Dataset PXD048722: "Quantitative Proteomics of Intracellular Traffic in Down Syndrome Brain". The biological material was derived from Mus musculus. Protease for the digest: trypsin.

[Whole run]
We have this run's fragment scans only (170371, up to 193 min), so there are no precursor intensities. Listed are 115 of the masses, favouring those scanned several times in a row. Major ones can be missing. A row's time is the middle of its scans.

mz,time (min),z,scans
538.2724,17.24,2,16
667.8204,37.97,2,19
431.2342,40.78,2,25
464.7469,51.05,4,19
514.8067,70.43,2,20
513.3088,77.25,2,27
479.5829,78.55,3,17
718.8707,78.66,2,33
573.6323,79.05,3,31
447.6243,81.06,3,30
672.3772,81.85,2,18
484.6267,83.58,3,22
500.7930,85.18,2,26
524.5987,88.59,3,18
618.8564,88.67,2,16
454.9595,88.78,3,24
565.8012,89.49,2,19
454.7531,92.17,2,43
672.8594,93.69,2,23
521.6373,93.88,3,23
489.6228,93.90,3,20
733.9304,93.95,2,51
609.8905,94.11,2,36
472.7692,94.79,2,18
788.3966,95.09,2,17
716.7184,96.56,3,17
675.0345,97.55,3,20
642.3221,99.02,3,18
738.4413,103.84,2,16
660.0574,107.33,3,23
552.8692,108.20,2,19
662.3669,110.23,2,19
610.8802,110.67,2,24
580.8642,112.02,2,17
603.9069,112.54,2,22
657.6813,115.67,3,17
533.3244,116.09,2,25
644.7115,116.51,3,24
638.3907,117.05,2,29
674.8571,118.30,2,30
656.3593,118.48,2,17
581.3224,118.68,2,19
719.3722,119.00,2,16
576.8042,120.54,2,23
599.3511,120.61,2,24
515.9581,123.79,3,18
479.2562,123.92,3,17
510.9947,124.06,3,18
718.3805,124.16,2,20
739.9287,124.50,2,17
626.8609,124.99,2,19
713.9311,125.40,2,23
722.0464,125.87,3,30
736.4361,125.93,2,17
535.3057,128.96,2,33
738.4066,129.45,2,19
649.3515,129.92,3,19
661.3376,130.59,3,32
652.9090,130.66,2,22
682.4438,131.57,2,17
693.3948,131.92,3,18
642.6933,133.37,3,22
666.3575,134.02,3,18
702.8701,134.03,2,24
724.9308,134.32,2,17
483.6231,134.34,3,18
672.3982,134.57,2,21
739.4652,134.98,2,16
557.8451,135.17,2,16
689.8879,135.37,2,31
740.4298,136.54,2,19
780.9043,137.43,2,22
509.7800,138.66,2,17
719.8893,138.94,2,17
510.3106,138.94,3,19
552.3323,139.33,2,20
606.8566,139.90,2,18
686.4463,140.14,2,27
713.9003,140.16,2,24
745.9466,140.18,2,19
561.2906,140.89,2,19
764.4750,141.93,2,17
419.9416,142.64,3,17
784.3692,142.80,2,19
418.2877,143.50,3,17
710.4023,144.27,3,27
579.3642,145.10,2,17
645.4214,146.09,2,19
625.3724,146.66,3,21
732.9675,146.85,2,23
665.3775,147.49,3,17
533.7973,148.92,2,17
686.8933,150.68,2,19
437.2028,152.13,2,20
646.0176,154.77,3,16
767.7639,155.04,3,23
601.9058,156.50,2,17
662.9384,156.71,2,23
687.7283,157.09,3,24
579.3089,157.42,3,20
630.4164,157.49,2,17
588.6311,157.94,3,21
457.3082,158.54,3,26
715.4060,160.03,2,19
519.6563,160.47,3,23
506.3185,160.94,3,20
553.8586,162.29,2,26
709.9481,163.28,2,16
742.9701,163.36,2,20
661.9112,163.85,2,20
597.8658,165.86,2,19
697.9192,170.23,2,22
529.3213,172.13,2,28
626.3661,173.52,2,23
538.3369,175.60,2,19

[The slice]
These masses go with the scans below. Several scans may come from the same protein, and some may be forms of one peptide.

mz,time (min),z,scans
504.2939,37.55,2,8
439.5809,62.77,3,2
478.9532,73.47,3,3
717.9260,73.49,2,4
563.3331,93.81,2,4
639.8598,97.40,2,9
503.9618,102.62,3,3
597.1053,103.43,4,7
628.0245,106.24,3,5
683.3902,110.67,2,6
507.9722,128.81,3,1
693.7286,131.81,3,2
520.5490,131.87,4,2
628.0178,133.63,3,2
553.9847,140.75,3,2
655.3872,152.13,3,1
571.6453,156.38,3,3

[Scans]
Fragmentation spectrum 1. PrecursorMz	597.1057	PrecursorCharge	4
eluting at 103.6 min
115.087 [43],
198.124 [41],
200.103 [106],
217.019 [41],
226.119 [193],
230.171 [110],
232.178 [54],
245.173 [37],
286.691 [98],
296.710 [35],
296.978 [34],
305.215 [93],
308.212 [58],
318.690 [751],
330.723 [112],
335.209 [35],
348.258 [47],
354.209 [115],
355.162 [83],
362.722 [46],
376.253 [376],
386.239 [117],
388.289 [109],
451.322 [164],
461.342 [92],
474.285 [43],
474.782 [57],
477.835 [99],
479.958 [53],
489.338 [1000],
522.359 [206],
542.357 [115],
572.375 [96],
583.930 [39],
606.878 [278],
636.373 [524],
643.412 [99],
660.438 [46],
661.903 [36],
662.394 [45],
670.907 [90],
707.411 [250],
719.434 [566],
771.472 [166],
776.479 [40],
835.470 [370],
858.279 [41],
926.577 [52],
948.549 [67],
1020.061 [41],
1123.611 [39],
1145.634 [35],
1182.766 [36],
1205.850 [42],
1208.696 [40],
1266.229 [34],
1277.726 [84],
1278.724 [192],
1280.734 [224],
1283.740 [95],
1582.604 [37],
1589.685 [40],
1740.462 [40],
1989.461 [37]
Candidates:
1. (tmtpro)-AIM(ox)AQLPQEEK(tmtpro)AK(tmtpro): 0.99
Source protein: Catenin alpha-2 (Ctnna2, Q61301)
Assigned peaks: 198.124 (internal-PQ-28); 200.103 (internal-AQ); 226.119 (internal-PQ); 305.215 (whole tag); 348.258 (a1); 355.162 (internal-PQE); 376.253 (b1); 451.322 (y1); 461.342 (a2); 477.835 (y3^2); 479.958 (y7^3); 489.338 (b2); 522.359 (y2); 542.357 (y4^2); 572.375 (b3-64); 606.878 (y5^2); 636.373 (b3); 643.412 (b4-64); 661.903 (y6-18^2); 662.394 (y6-17^2); 670.907 (y6^2); 707.411 (b4); 719.434 (y7^2); 771.472 (b5-64); 835.470 (b5); 948.549 (b6)

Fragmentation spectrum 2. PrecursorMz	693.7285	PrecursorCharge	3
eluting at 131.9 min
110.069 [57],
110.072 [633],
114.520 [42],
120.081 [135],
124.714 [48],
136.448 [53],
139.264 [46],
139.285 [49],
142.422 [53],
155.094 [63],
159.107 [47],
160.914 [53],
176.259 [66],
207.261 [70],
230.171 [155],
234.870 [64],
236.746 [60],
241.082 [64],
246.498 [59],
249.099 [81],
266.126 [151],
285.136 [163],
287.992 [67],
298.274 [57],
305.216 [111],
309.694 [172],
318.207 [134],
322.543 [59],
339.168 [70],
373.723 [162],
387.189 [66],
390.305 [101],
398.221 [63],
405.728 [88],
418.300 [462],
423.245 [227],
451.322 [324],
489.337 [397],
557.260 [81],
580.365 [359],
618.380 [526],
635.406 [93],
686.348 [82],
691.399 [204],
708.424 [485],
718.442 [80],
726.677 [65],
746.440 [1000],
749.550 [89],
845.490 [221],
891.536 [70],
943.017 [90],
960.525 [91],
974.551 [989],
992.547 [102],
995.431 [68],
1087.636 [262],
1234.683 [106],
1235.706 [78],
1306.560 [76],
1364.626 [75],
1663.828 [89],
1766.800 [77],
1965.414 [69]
Candidates:
1. (tmtpro)-IAEQVEIFHQEK(tmtpro): 0.99
Source protein: Catenin alpha-2 (Ctnna2, Q61301)
Assigned peaks: 110.072 (immonium H); 120.081 (immonium F); 266.126 (internal-HQ); 285.136 (internal-FH); 305.216 (whole tag); 390.305 (a1); 398.221 (internal-IFH); 418.300 (b1); 423.245 (y4^2); 451.322 (y1); 489.337 (b2); 580.365 (y2); 618.380 (b3); 691.399 (y3-17); 708.424 (y3); 718.442 (a4); 746.440 (b4); 974.551 (b6); 992.547 (y5); 1087.636 (b7)

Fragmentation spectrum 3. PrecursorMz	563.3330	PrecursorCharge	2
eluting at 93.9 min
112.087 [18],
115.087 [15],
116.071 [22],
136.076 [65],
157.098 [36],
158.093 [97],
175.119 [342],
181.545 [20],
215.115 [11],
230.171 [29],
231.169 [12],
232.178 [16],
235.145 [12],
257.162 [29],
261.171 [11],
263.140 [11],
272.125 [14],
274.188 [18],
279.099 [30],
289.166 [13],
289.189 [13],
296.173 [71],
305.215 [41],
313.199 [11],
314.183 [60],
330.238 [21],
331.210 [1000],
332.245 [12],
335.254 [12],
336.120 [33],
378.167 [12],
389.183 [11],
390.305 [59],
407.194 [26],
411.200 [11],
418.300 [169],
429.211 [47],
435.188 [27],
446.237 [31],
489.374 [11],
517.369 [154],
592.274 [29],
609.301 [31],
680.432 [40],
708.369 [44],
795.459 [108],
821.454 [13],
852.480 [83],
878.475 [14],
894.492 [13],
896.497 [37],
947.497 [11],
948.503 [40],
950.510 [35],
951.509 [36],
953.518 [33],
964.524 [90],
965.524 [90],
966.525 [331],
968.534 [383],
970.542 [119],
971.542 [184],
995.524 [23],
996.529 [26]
Candidates:
1. (tmtpro)-LVYDGVR: 0.99
Source protein: Catenin alpha-2 (Ctnna2, Q61301)
Assigned peaks: 112.087 (immonium R-17); 136.076 (immonium Y); 157.098 (internal-GV); 158.093 (y1-17); 175.119 (y1); 235.145 (internal-VY-28); 257.162 (y2-17); 263.140 (internal-VY); 272.125 (internal-DGV); 274.188 (y2); 279.099 (internal-YD); 305.215 (whole tag); 313.199 (y3-18); 314.183 (y3-17); 331.210 (y3); 336.120 (internal-YDG); 378.167 (internal-VYD); 390.305 (a1); 418.300 (b1); 429.211 (y4-17); 435.188 (internal-VYDG); 446.237 (y4); 489.374 (a2); 517.369 (b2); 592.274 (y5-17); 609.301 (y5); 680.432 (b3); 708.369 (y6); 795.459 (b4); 852.480 (b5)

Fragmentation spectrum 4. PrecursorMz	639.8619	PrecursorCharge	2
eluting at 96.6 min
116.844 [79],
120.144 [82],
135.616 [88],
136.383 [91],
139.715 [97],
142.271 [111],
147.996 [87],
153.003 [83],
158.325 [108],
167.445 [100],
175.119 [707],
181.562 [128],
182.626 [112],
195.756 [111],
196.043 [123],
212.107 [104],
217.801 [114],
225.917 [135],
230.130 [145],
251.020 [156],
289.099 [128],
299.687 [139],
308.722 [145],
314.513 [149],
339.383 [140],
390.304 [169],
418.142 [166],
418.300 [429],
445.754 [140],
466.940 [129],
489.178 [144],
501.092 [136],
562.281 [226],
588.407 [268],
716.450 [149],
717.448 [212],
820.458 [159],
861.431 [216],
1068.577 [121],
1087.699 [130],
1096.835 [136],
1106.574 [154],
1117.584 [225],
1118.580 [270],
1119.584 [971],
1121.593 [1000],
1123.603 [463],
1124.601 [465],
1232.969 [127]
Candidates:
1. (tmtpro)-IVAECNAVR: 0.95
Source protein: Catenin alpha-2 (Ctnna2, Q61301) (or a close relative)
Assigned peaks: 175.119 (y1); 289.099 (internal-CNA); 390.304 (a1); 418.142 (internal-AECN); 418.300 (b1); 562.281 (y5); 588.407 (b3); 717.448 (b4); 820.458 (b5); 861.431 (y8)

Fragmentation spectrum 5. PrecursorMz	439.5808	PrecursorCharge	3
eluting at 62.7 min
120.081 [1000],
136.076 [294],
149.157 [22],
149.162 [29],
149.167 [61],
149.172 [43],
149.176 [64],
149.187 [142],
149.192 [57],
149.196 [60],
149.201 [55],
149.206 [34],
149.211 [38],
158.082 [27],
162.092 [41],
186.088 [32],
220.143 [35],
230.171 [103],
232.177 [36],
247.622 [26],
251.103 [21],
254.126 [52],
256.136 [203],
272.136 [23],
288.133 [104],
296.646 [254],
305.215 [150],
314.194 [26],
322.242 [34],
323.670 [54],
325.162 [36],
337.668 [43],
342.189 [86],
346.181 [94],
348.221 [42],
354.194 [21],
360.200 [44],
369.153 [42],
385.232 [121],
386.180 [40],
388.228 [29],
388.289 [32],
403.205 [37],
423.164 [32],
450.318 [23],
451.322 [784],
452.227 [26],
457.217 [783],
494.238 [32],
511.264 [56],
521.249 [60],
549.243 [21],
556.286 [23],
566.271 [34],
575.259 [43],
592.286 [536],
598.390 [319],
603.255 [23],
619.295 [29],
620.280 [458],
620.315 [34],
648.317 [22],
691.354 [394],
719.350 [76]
Candidates:
1. ANRDYVFK(tmtpro): 0.99
Source protein: Catenin alpha-2 (Ctnna2, Q61301)
Assigned peaks: 120.081 (immonium F); 136.076 (immonium Y); 186.088 (b2); 272.136 (internal-RD); 305.215 (whole tag); 314.194 (a3); 325.162 (b3-17); 342.189 (b3); 386.180 (internal-NRD); 451.322 (y1); 457.217 (b4); 549.243 (internal-NRDY); 592.286 (a5); 598.390 (y2); 603.255 (b5-17); 620.280 (b5); 691.354 (a6); 719.350 (b6)

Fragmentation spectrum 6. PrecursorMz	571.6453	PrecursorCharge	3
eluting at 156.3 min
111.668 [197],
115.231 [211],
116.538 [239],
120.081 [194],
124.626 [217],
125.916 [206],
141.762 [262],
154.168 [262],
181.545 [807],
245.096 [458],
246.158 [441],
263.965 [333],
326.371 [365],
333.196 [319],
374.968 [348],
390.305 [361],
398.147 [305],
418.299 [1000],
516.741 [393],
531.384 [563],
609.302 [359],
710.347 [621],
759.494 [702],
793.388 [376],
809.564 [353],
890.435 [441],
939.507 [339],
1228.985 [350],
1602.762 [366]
Candidates:
1. (tmtpro)-IILDPM(ox)TFSEAR: 0.99
Source protein: Catenin alpha-2 (Ctnna2, Q61301)
Assigned peaks: 120.081 (immonium F); 246.158 (y2); 390.305 (a1); 418.299 (b1); 531.384 (b2); 609.302 (y5); 710.347 (y6); 759.494 (b4); 793.388 (y7-64); 890.435 (y8-64)

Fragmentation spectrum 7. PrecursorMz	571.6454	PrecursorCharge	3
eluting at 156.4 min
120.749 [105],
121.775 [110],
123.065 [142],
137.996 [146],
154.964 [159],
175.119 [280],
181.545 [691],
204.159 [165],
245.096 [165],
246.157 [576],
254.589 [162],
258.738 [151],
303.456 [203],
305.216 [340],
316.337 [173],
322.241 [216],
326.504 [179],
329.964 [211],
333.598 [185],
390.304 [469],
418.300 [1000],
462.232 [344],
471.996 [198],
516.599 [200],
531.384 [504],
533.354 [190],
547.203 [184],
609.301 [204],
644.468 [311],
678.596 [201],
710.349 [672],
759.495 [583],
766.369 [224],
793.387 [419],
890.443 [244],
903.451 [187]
Same precursor as scan 6 and at about the same time. The peaks in common include scan 6's b1, b2, b4, y2, y5 and y6.
Candidates:
1. (tmtpro)-IILDPM(ox)TFSEAR: 0.99
Source protein: Catenin alpha-2 (Ctnna2, Q61301)
Assigned peaks: 175.119 (y1); 245.096 (internal-PM(ox)); 246.157 (y2); 305.216 (whole tag); 390.304 (a1); 418.300 (b1); 462.232 (y4); 531.384 (b2); 609.301 (y5); 644.468 (b3); 710.349 (y6); 759.495 (b4); 793.387 (y7-64); 890.443 (y8-64)

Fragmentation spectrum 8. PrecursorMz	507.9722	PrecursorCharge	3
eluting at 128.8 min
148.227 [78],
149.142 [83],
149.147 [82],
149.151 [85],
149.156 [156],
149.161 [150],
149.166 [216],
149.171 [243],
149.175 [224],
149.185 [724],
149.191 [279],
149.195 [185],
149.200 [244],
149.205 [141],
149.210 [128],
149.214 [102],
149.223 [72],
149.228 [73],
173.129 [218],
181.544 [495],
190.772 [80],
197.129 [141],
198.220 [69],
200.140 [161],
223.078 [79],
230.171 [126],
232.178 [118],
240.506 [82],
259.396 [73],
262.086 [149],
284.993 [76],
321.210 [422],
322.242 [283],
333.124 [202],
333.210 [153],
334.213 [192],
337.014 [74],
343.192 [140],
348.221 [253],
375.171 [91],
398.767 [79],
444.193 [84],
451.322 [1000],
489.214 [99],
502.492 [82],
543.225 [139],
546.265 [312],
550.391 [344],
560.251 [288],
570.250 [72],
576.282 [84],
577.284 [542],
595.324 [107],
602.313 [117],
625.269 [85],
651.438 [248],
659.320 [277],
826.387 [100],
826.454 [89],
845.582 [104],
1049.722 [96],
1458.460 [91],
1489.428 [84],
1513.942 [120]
Candidates:
1. NLM(ox)NAVVLTVK(tmtpro): 0.99
Source protein: Catenin alpha-2 (Ctnna2, Q61301)
Assigned peaks: 200.140 (a2); 333.124 (internal-M(ox)NA); 375.171 (b3); 451.322 (y1); 489.214 (b4); 543.225 (b5-17); 550.391 (y2); 560.251 (b5); 595.324 (b6-64); 651.438 (y3); 659.320 (b6); 845.582 (y5-18)

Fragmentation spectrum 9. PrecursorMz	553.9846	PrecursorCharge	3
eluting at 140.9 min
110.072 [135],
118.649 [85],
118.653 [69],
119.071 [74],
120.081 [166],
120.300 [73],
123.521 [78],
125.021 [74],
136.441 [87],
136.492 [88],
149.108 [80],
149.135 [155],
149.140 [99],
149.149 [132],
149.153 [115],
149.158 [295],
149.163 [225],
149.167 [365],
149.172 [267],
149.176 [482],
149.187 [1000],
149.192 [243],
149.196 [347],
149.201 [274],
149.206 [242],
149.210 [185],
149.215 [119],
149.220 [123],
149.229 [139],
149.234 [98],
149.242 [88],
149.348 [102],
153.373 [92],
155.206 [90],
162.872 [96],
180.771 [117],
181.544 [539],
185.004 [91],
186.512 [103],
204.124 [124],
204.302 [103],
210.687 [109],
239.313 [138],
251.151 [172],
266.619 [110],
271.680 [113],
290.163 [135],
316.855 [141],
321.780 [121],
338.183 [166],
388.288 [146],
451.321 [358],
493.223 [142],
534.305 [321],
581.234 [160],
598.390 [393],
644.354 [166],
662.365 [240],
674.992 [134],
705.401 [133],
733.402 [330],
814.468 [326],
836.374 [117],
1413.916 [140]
Candidates:
1. HISPVQALSEFK(tmtpro): 0.99
Source protein: Catenin alpha-2 (Ctnna2, Q61301)
Assigned peaks: 110.072 (immonium H); 120.081 (immonium F); 251.151 (b2); 338.183 (b3); 451.321 (y1); 534.305 (b5); 598.390 (y2); 644.354 (b6-18); 662.365 (b6); 705.401 (y10^2); 733.402 (b7); 814.468 (y4)

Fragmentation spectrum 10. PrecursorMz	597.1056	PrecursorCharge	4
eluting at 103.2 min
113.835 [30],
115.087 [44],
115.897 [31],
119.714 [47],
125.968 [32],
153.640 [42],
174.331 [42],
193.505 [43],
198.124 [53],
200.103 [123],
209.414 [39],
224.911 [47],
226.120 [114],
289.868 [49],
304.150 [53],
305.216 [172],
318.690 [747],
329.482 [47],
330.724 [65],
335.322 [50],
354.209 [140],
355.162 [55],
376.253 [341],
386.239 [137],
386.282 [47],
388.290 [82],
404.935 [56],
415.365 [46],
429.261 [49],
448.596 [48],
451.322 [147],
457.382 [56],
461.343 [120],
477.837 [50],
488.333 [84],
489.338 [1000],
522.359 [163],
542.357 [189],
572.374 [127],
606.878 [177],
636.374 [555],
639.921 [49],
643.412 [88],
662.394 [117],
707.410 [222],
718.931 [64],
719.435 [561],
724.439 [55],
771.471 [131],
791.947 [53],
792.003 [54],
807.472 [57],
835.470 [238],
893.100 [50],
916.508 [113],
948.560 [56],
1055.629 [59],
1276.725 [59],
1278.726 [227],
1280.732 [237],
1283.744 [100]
Same precursor as scan 1 and at about the same time. The peaks in common include that scan's b5, b6, y1, y2, y3^2, y4^2, y5^2 and y7^2.
Candidates:
1. (tmtpro)-AIM(ox)AQLPQEEK(tmtpro)AK(tmtpro): 0.99
Source protein: Catenin alpha-2 (Ctnna2, Q61301)
Assigned peaks: 198.124 (internal-PQ-28); 200.103 (internal-AQ); 226.120 (internal-PQ); 305.216 (whole tag); 355.162 (internal-PQE); 376.253 (b1); 451.322 (y1); 461.343 (a2); 477.837 (y3^2); 489.338 (b2); 522.359 (y2); 542.357 (y4^2); 572.374 (b3-64); 606.878 (y5^2); 636.374 (b3); 643.412 (b4-64); 662.394 (y6-17^2); 707.410 (b4); 719.435 (y7^2); 771.471 (b5-64); 807.472 (a5); 835.470 (b5); 916.508 (internal-PQEEK(tmtpro)); 948.560 (b6)

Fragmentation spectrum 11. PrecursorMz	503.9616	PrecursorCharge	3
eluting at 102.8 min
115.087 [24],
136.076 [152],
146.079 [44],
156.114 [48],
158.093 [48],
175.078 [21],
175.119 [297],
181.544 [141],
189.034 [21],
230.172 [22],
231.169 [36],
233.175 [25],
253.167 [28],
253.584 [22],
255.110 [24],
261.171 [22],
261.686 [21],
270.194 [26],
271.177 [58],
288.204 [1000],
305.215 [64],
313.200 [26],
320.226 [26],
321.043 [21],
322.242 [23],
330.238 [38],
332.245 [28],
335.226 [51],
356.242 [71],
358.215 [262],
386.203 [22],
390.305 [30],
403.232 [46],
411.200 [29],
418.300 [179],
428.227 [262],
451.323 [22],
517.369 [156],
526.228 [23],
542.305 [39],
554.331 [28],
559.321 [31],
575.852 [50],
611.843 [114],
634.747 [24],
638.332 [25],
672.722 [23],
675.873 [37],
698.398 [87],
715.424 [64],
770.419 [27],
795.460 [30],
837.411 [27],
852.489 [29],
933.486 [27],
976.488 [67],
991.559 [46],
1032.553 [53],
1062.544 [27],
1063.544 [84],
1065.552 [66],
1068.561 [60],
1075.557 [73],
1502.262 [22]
Compared with scan 3, the neutral mass is about 384.21 Da heavier. Shared peaks include that scan's b1, b2, b4, b5 and y1. Shifted by that mass: that scan's y3 to 715.424 (y6 here).
Candidates:
1. (tmtpro)-LVYDGVRDIR: 0.99
Source protein: Catenin alpha-2 (Ctnna2, Q61301)
Assigned peaks: 136.076 (immonium Y); 158.093 (y1-17); 175.119 (y1); 270.194 (y2-18); 271.177 (y2-17); 288.204 (y2); 305.215 (whole tag); 313.200 (internal-GVR); 358.215 (y6^2); 386.203 (y3-17); 390.305 (a1); 403.232 (y3); 418.300 (b1); 428.227 (internal-DGVR); 517.369 (b2); 542.305 (y4-17); 554.331 (b7^2); 611.843 (b8^2); 698.398 (y6-17); 715.424 (y6); 795.460 (b4); 852.489 (b5); 976.488 (y8-17); 1075.557 (y9-17)

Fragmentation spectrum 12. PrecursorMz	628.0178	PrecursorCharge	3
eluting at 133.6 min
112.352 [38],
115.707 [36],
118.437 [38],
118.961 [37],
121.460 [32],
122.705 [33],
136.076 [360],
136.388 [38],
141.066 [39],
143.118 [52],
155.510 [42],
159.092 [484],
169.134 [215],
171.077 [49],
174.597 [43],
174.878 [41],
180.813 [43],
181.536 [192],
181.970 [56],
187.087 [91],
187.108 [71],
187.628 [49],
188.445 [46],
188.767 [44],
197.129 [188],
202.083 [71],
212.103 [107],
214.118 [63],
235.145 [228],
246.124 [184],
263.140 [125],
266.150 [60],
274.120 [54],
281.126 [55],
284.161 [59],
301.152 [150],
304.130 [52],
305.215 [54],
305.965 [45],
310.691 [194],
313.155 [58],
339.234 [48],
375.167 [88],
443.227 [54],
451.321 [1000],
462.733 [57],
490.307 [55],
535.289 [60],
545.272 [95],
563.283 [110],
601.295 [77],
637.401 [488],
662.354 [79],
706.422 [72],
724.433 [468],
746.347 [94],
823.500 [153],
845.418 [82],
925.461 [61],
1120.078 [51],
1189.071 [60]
Candidates:
1. VYGTAAVNSPVVSWK(tmtpro): 0.99
Source protein: Catenin alpha-2 (Ctnna2, Q61301)
Assigned peaks: 136.076 (immonium Y); 159.092 (immonium W); 169.134 (internal-PV-28); 187.108 (internal-VS); 197.129 (internal-PV); 202.083 (internal-NS); 214.118 (internal-VN); 235.145 (a2); 246.124 (internal-SW-28); 263.140 (b2); 266.150 (internal-SPV-18); 274.120 (internal-SW); 284.161 (internal-SPV); 301.152 (internal-VNS); 305.215 (whole tag); 310.691 (y2-17^2); 451.321 (y1); 535.289 (a6); 545.272 (b6-18); 563.283 (b6); 637.401 (y2); 662.354 (b7); 706.422 (y3-18); 724.433 (y3); 823.500 (y4); 845.418 (b9-18)

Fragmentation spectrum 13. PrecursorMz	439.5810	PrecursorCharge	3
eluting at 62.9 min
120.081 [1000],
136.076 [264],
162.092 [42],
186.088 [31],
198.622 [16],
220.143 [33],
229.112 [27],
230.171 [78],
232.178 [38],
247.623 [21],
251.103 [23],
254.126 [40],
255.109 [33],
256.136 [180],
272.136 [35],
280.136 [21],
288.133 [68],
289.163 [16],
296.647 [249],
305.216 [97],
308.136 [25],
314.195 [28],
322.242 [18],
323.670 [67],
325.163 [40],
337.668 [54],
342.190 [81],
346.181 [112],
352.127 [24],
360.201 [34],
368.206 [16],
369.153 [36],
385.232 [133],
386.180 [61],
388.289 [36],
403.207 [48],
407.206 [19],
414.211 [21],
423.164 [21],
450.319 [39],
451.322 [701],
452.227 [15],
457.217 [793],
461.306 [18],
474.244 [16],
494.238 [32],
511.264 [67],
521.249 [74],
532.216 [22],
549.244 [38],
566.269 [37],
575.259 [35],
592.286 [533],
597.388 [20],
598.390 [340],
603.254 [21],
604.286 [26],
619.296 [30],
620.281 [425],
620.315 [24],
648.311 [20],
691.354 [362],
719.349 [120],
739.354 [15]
Same precursor as scan 5 and at about the same time. Shared peaks include scan 5's b2, b3, b4, b5, b6, y1 and y2.
Candidates:
1. ANRDYVFK(tmtpro): 0.99
Source protein: Catenin alpha-2 (Ctnna2, Q61301)
Assigned peaks: 120.081 (immonium F); 136.076 (immonium Y); 186.088 (b2); 229.112 (b4^2); 272.136 (internal-RD); 305.216 (whole tag); 314.195 (a3); 325.163 (b3-17); 342.190 (b3); 386.180 (internal-NRD); 451.322 (y1); 457.217 (b4); 549.244 (internal-NRDY); 592.286 (a5); 598.390 (y2); 603.254 (b5-17); 620.281 (b5); 691.354 (a6); 719.349 (b6)

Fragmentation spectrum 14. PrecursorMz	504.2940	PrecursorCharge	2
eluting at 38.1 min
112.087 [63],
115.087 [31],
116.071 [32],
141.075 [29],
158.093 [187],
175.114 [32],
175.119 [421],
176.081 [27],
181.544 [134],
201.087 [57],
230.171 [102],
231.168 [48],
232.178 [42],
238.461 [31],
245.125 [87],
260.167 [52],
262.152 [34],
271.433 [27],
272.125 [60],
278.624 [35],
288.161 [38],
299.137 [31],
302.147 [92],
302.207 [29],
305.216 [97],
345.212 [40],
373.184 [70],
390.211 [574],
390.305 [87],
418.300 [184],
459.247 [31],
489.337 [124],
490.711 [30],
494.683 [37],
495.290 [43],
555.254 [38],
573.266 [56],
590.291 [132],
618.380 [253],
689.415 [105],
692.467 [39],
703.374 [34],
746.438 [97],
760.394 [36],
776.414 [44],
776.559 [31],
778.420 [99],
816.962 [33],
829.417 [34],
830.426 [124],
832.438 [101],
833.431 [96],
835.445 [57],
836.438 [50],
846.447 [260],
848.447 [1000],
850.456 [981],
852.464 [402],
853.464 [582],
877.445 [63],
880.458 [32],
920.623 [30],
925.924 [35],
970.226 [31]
Candidates:
1. (tmtpro)-IAEAGSR: 0.99
Source protein: Catenin alpha-2 (Ctnna2, Q61301) (or a close relative)
Assigned peaks: 112.087 (immonium R-17); 158.093 (y1-17); 175.119 (y1); 245.125 (y2-17); 262.152 (y2); 272.125 (internal-AEA); 302.147 (y3-17); 305.216 (whole tag); 373.184 (y4-17); 390.211 (y4); 390.305 (a1); 418.300 (b1); 489.337 (b2); 495.290 (parent-18^2); 573.266 (y6-17); 590.291 (y6); 618.380 (b3); 689.415 (b4); 746.438 (b5)

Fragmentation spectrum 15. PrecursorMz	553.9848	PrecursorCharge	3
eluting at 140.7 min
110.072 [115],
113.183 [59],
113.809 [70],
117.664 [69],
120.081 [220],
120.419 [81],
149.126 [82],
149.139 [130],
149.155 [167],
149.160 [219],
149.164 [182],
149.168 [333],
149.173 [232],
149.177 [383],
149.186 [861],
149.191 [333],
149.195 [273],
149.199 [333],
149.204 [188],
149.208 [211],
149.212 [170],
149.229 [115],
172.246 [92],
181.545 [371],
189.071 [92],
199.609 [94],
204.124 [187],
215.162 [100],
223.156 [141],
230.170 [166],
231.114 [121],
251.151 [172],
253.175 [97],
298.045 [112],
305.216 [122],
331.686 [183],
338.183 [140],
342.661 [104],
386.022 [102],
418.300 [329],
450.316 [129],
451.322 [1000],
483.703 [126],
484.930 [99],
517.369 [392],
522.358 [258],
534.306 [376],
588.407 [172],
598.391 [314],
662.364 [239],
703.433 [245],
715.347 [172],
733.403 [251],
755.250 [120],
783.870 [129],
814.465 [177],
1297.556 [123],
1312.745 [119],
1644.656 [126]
Same precursor as scan 9 and at about the same time. Recurring here: that scan's b2, b3, b5, b6, b7, y1, y2 and y4.
Candidates:
1. HISPVQALSEFK(tmtpro): 0.99
Source protein: Catenin alpha-2 (Ctnna2, Q61301)
Assigned peaks: 110.072 (immonium H); 120.081 (immonium F); 223.156 (a2); 251.151 (b2); 305.216 (whole tag); 331.686 (b6^2); 338.183 (b3); 451.322 (y1); 534.306 (b5); 598.391 (y2); 662.364 (b6); 733.403 (b7); 814.465 (y4)

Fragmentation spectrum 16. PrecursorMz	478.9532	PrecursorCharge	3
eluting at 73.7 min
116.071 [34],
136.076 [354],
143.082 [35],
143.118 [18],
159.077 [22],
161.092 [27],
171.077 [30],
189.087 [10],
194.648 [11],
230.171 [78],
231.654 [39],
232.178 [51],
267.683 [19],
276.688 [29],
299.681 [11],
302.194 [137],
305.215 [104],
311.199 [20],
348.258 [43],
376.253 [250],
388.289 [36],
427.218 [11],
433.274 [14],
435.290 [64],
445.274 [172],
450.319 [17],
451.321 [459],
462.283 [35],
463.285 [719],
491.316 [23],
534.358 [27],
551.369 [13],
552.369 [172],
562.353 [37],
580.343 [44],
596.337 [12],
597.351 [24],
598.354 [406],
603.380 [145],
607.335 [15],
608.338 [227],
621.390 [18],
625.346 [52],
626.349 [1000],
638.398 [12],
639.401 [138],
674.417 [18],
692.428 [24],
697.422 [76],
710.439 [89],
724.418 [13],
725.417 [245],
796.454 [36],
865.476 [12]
Candidates:
1. (tmtpro)-ASYVASTK(tmtpro): 0.99
Source protein: Catenin alpha-2 (Ctnna2, Q61301) (or a close relative)
Assigned peaks: 136.076 (immonium Y); 159.077 (internal-AS); 161.092 (internal-ST-28); 171.077 (internal-ST-18); 189.087 (internal-ST); 267.683 (y2-18^2); 276.688 (y2^2); 305.215 (whole tag); 311.199 (y3-18^2); 348.258 (a1); 376.253 (b1); 435.290 (a2); 445.274 (b2-18); 451.321 (y1); 463.285 (b2); 534.358 (y2-18); 552.369 (y2); 598.354 (a3); 608.338 (b3-18); 621.390 (y3-18); 626.349 (b3); 639.401 (y3); 692.428 (y4-18); 697.422 (a4); 710.439 (y4); 725.417 (b4); 796.454 (b5); 865.476 (b6-18)

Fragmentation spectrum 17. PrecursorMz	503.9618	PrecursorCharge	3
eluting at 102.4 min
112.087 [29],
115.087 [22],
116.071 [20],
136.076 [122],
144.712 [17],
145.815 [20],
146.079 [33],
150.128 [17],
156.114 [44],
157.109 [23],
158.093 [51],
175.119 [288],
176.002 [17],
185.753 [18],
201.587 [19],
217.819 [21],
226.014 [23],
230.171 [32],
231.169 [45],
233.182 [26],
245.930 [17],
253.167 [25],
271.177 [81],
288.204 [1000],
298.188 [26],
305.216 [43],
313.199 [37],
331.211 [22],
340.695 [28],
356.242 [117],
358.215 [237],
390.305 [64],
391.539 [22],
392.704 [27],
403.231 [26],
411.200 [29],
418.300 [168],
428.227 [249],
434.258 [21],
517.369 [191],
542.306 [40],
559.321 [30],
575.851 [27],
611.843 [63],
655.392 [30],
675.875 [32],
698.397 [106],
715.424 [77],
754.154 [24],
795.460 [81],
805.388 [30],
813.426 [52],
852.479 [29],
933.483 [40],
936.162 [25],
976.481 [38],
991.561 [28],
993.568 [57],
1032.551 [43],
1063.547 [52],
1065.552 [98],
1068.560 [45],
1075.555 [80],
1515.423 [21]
The same precursor as scan 11 and at about the same time. The peaks in common include that scan's b4, b5, b8^2, y1, y2, y3, y6 and y6^2.
Candidates:
1. (tmtpro)-LVYDGVRDIR: 0.99
Source protein: Catenin alpha-2 (Ctnna2, Q61301)
Assigned peaks: 112.087 (immonium R-17); 136.076 (immonium Y); 157.109 (y1-18); 158.093 (y1-17); 175.119 (y1); 271.177 (y2-17); 288.204 (y2); 305.216 (whole tag); 313.199 (internal-GVR); 358.215 (y6^2); 390.305 (a1); 403.231 (y3); 418.300 (b1); 428.227 (internal-DGVR); 517.369 (b2); 542.306 (y4-17); 611.843 (b8^2); 698.397 (y6-17); 715.424 (y6); 795.460 (b4); 813.426 (y7-17); 852.479 (b5); 976.481 (y8-17); 1075.555 (y9-17)

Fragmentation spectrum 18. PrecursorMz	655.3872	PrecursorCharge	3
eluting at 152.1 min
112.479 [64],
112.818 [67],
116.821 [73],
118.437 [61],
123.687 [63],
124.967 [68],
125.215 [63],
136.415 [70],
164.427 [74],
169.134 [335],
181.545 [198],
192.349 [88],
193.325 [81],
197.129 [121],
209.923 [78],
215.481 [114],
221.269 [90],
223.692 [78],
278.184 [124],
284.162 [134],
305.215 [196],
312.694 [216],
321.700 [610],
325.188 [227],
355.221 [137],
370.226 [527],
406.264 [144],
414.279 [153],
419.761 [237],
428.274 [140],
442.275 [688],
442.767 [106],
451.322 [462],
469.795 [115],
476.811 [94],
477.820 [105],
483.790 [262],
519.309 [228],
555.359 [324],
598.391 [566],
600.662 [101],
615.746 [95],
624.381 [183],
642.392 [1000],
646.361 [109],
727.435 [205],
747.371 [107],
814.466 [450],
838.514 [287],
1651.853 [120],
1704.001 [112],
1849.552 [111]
Against scan 15, the neutral mass is about 304.21 Da heavier. The peaks in common include that scan's y1, y2 and y4. Shifted by that mass, divided by the ion's charge: scan 15's b2 to 555.359, b3 to 642.392, b5 to 838.514, b6^2 to 483.790.
Candidates:
1. (tmtpro)-HISPVQALSEFK(tmtpro): 0.99
Source protein: Catenin alpha-2 (Ctnna2, Q61301)
Assigned peaks: 169.134 (internal-PV-28); 197.129 (internal-PV); 278.184 (b2^2); 284.162 (internal-SPV); 305.215 (whole tag); 312.694 (b3-18^2); 321.700 (b3^2); 325.188 (internal-PVQ); 370.226 (b4^2); 414.279 (a1); 419.761 (b5^2); 442.275 (b1); 451.322 (y1); 483.790 (b6^2); 519.309 (b7^2); 555.359 (b2); 598.391 (y2); 624.381 (b3-18); 642.392 (b3); 727.435 (y3); 814.466 (y4); 838.514 (b5)

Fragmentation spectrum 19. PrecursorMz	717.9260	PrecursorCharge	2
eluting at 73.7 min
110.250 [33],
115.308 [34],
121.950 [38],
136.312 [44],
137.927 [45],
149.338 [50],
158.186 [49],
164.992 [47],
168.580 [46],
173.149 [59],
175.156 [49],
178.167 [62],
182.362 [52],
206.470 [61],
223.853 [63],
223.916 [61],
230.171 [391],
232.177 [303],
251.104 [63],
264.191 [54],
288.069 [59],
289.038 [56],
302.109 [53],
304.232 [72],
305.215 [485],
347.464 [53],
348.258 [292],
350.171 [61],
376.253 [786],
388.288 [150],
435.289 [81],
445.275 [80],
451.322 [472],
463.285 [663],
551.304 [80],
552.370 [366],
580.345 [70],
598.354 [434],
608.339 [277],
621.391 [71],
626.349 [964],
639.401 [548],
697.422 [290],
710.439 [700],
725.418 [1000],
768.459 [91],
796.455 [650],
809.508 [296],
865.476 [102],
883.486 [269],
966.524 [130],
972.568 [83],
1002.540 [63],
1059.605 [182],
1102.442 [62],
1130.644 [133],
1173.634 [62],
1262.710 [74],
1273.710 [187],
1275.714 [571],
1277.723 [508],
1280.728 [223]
The same neutral mass as scan 16, in a different charge state and at about the same time. Recurring here: scan 16's b2, b3, b4, b5, y1, y2, y3 and y4.
Candidates:
1. (tmtpro)-ASYVASTK(tmtpro): 0.99
Source protein: Catenin alpha-2 (Ctnna2, Q61301) (or a close relative)
Assigned peaks: 251.104 (internal-SY); 305.215 (whole tag); 348.258 (a1); 350.171 (internal-SYV); 376.253 (b1); 435.289 (a2); 445.275 (b2-18); 451.322 (y1); 463.285 (b2); 552.370 (y2); 598.354 (a3); 608.339 (b3-18); 621.391 (y3-18); 626.349 (b3); 639.401 (y3); 697.422 (a4); 710.439 (y4); 725.418 (b4); 768.459 (a5); 796.455 (b5); 809.508 (y5); 865.476 (b6-18); 883.486 (b6); 966.524 (b7-18); 972.568 (y6); 1059.605 (y7)

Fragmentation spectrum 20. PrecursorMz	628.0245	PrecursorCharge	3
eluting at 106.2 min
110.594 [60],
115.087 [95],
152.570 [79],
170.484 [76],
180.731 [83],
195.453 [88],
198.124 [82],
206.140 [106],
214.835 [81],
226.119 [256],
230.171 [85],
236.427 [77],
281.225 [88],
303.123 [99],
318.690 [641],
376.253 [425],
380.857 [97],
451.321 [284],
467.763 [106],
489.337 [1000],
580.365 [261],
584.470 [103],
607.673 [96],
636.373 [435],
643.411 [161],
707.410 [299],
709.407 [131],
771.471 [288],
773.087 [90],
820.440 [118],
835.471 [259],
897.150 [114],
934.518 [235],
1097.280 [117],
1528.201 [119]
Relative to scan 10, the neutral mass is about 503.34 Da lighter. The peaks in common include scan 10's b1, b2, b3, b4, b5 and y1. Shifted by that mass, divided by the ion's charge: that scan's y7^2 to 467.763 (y5^2 here).
Candidates:
1. (tmtpro)-AIM(ox)AQLPQEEK(tmtpro): 0.99
Source protein: Catenin alpha-2 (Ctnna2, Q61301)
Assigned peaks: 198.124 (internal-PQ-28); 226.119 (internal-PQ); 376.253 (b1); 451.321 (y1); 467.763 (y5^2); 489.337 (b2); 580.365 (y2); 636.373 (b3); 643.411 (b4-64); 707.410 (b4); 709.407 (y3); 771.471 (b5-64); 820.440 (y4-17); 835.471 (b5); 934.518 (y5)

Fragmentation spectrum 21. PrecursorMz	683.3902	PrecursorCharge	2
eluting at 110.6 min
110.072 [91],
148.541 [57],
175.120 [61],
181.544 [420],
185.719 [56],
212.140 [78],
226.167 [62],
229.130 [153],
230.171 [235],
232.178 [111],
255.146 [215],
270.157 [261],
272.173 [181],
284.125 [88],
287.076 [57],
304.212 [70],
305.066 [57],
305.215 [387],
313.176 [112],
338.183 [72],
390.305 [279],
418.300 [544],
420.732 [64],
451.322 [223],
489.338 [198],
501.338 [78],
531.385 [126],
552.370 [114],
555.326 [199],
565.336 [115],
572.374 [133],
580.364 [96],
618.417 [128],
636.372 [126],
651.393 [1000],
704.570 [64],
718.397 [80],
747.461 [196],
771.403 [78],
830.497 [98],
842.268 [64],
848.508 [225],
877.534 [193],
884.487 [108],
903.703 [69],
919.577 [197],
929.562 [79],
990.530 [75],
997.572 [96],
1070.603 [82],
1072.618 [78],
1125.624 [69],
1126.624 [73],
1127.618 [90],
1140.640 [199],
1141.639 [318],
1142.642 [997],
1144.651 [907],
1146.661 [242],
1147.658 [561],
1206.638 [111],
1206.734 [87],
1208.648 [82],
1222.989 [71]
Candidates:
1. (tmtpro)-LLSETVM(ox)PR: 0.99
Source protein: Catenin alpha-2 (Ctnna2, Q61301)
Assigned peaks: 175.120 (y1); 255.146 (y2-17); 272.173 (y2); 305.215 (whole tag); 390.305 (a1); 418.300 (b1); 531.385 (b2); 555.326 (y5-64); 618.417 (b3); 651.393 (parent-64^2); 747.461 (b4); 771.403 (y7-64); 830.497 (b5-18); 848.508 (b5); 884.487 (y8-64); 929.562 (b6-18)

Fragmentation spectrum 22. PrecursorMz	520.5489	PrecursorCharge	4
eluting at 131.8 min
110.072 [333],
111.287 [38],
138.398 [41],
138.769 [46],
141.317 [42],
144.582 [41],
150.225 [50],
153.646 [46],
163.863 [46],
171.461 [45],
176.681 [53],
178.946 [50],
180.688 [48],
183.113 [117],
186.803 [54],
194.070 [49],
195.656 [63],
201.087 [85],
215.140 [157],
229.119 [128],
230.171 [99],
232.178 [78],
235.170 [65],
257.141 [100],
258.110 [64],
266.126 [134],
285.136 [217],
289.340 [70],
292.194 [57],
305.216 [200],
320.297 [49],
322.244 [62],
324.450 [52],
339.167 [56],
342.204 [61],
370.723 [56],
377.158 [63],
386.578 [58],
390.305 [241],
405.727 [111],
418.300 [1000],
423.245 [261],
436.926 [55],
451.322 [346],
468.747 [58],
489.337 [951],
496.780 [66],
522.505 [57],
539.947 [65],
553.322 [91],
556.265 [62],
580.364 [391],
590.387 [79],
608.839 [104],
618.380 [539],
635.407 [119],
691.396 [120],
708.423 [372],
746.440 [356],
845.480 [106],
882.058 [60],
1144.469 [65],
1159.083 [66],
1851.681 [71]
Same neutral mass as scan 2, at another charge and at about the same time. Shared peaks include scan 2's b1, b2, b3, b4, y1, y2, y3 and y4^2.
Candidates:
1. (tmtpro)-IAEQVEIFHQEK(tmtpro): 0.99
Source protein: Catenin alpha-2 (Ctnna2, Q61301)
Assigned peaks: 110.072 (immonium H); 201.087 (internal-AE); 229.119 (internal-VE); 257.141 (internal-FH-28); 258.110 (internal-EQ); 266.126 (internal-HQ); 285.136 (internal-FH); 305.216 (whole tag); 342.204 (internal-VEI); 390.305 (a1); 418.300 (b1); 423.245 (y4^2); 451.322 (y1); 489.337 (b2); 496.780 (y5^2); 553.322 (y6^2); 580.364 (y2); 590.387 (a3); 608.839 (y7-18^2); 618.380 (b3); 691.396 (y3-17); 708.423 (y3); 746.440 (b4); 845.480 (y4)

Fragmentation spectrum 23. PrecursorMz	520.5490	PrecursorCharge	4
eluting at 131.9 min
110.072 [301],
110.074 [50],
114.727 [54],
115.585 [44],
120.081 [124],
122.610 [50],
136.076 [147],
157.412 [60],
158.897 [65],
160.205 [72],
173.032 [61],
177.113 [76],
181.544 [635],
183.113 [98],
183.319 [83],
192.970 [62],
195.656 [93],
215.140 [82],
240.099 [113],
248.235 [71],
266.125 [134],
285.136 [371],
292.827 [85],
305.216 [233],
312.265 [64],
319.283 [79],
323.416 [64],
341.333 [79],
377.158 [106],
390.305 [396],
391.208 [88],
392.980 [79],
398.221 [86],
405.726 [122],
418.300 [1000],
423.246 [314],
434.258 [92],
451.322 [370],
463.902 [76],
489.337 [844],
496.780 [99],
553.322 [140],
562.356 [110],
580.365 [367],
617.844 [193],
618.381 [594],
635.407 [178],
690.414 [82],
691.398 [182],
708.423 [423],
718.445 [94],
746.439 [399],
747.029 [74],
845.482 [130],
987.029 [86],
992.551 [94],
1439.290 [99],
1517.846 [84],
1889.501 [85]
Same precursor as scan 22 and at about the same time. Shared peaks include that scan's b4, y1, y2, y3, y4, y4^2, y5^2 and y6^2.
Candidates:
1. (tmtpro)-IAEQVEIFHQEK(tmtpro): 0.99
Source protein: Catenin alpha-2 (Ctnna2, Q61301)
Assigned peaks: 110.072 (immonium H); 120.081 (immonium F); 266.125 (internal-HQ); 285.136 (internal-FH); 305.216 (whole tag); 390.305 (a1); 398.221 (internal-IFH); 418.300 (b1); 423.246 (y4^2); 451.322 (y1); 489.337 (b2); 496.780 (y5^2); 553.322 (y6^2); 562.356 (y2-18); 580.365 (y2); 617.844 (y7^2); 618.381 (b3); 690.414 (y3-18); 691.398 (y3-17); 708.423 (y3); 718.445 (a4); 746.439 (b4); 845.482 (y4); 992.551 (y5)

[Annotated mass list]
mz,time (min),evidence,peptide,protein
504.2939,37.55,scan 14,(tmtpro)-IAEAGSR,Ctnna2 (or a close relative)
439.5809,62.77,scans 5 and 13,ANRDYVFK(tmtpro),Ctnna2
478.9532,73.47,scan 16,(tmtpro)-ASYVASTK(tmtpro),Ctnna2 (or a close relative)
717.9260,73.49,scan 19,(tmtpro)-ASYVASTK(tmtpro),Ctnna2 (or a close relative)
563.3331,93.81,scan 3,(tmtpro)-LVYDGVR,Ctnna2
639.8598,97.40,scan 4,(tmtpro)-IVAECNAVR,Ctnna2 (or a close relative)
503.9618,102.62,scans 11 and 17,(tmtpro)-LVYDGVRDIR,Ctnna2
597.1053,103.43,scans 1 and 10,(tmtpro)-AIM(ox)AQLPQEEK(tmtpro)AK(tmtpro),Ctnna2
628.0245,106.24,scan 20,(tmtpro)-AIM(ox)AQLPQEEK(tmtpro),Ctnna2
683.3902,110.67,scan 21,(tmtpro)-LLSETVM(ox)PR,Ctnna2
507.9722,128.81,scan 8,NLM(ox)NAVVLTVK(tmtpro),Ctnna2
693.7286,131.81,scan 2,(tmtpro)-IAEQVEIFHQEK(tmtpro),Ctnna2
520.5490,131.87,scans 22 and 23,(tmtpro)-IAEQVEIFHQEK(tmtpro),Ctnna2
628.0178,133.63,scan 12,VYGTAAVNSPVVSWK(tmtpro),Ctnna2
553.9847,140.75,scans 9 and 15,HISPVQALSEFK(tmtpro),Ctnna2
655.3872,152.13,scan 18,(tmtpro)-HISPVQALSEFK(tmtpro),Ctnna2
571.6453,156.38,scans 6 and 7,(tmtpro)-IILDPM(ox)TFSEAR,Ctnna2

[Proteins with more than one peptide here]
- Scans 1, 2, 3, 4, 5, 6, 7, 8, 9, 10, 11, 12, 13, 14, 15, 16, 17, 18, 19, 20, 21, 22 and 23: 14 peptides of Catenin alpha-2 (Ctnna2, Q61301). These scans cover residues 238-245, 287-298, 331-339, 576-584, 615-624, 670-694, 748-754, 871-889, 893-907 and 937-948 of its 953 residues. 3 of the peptides could also come from a close relative.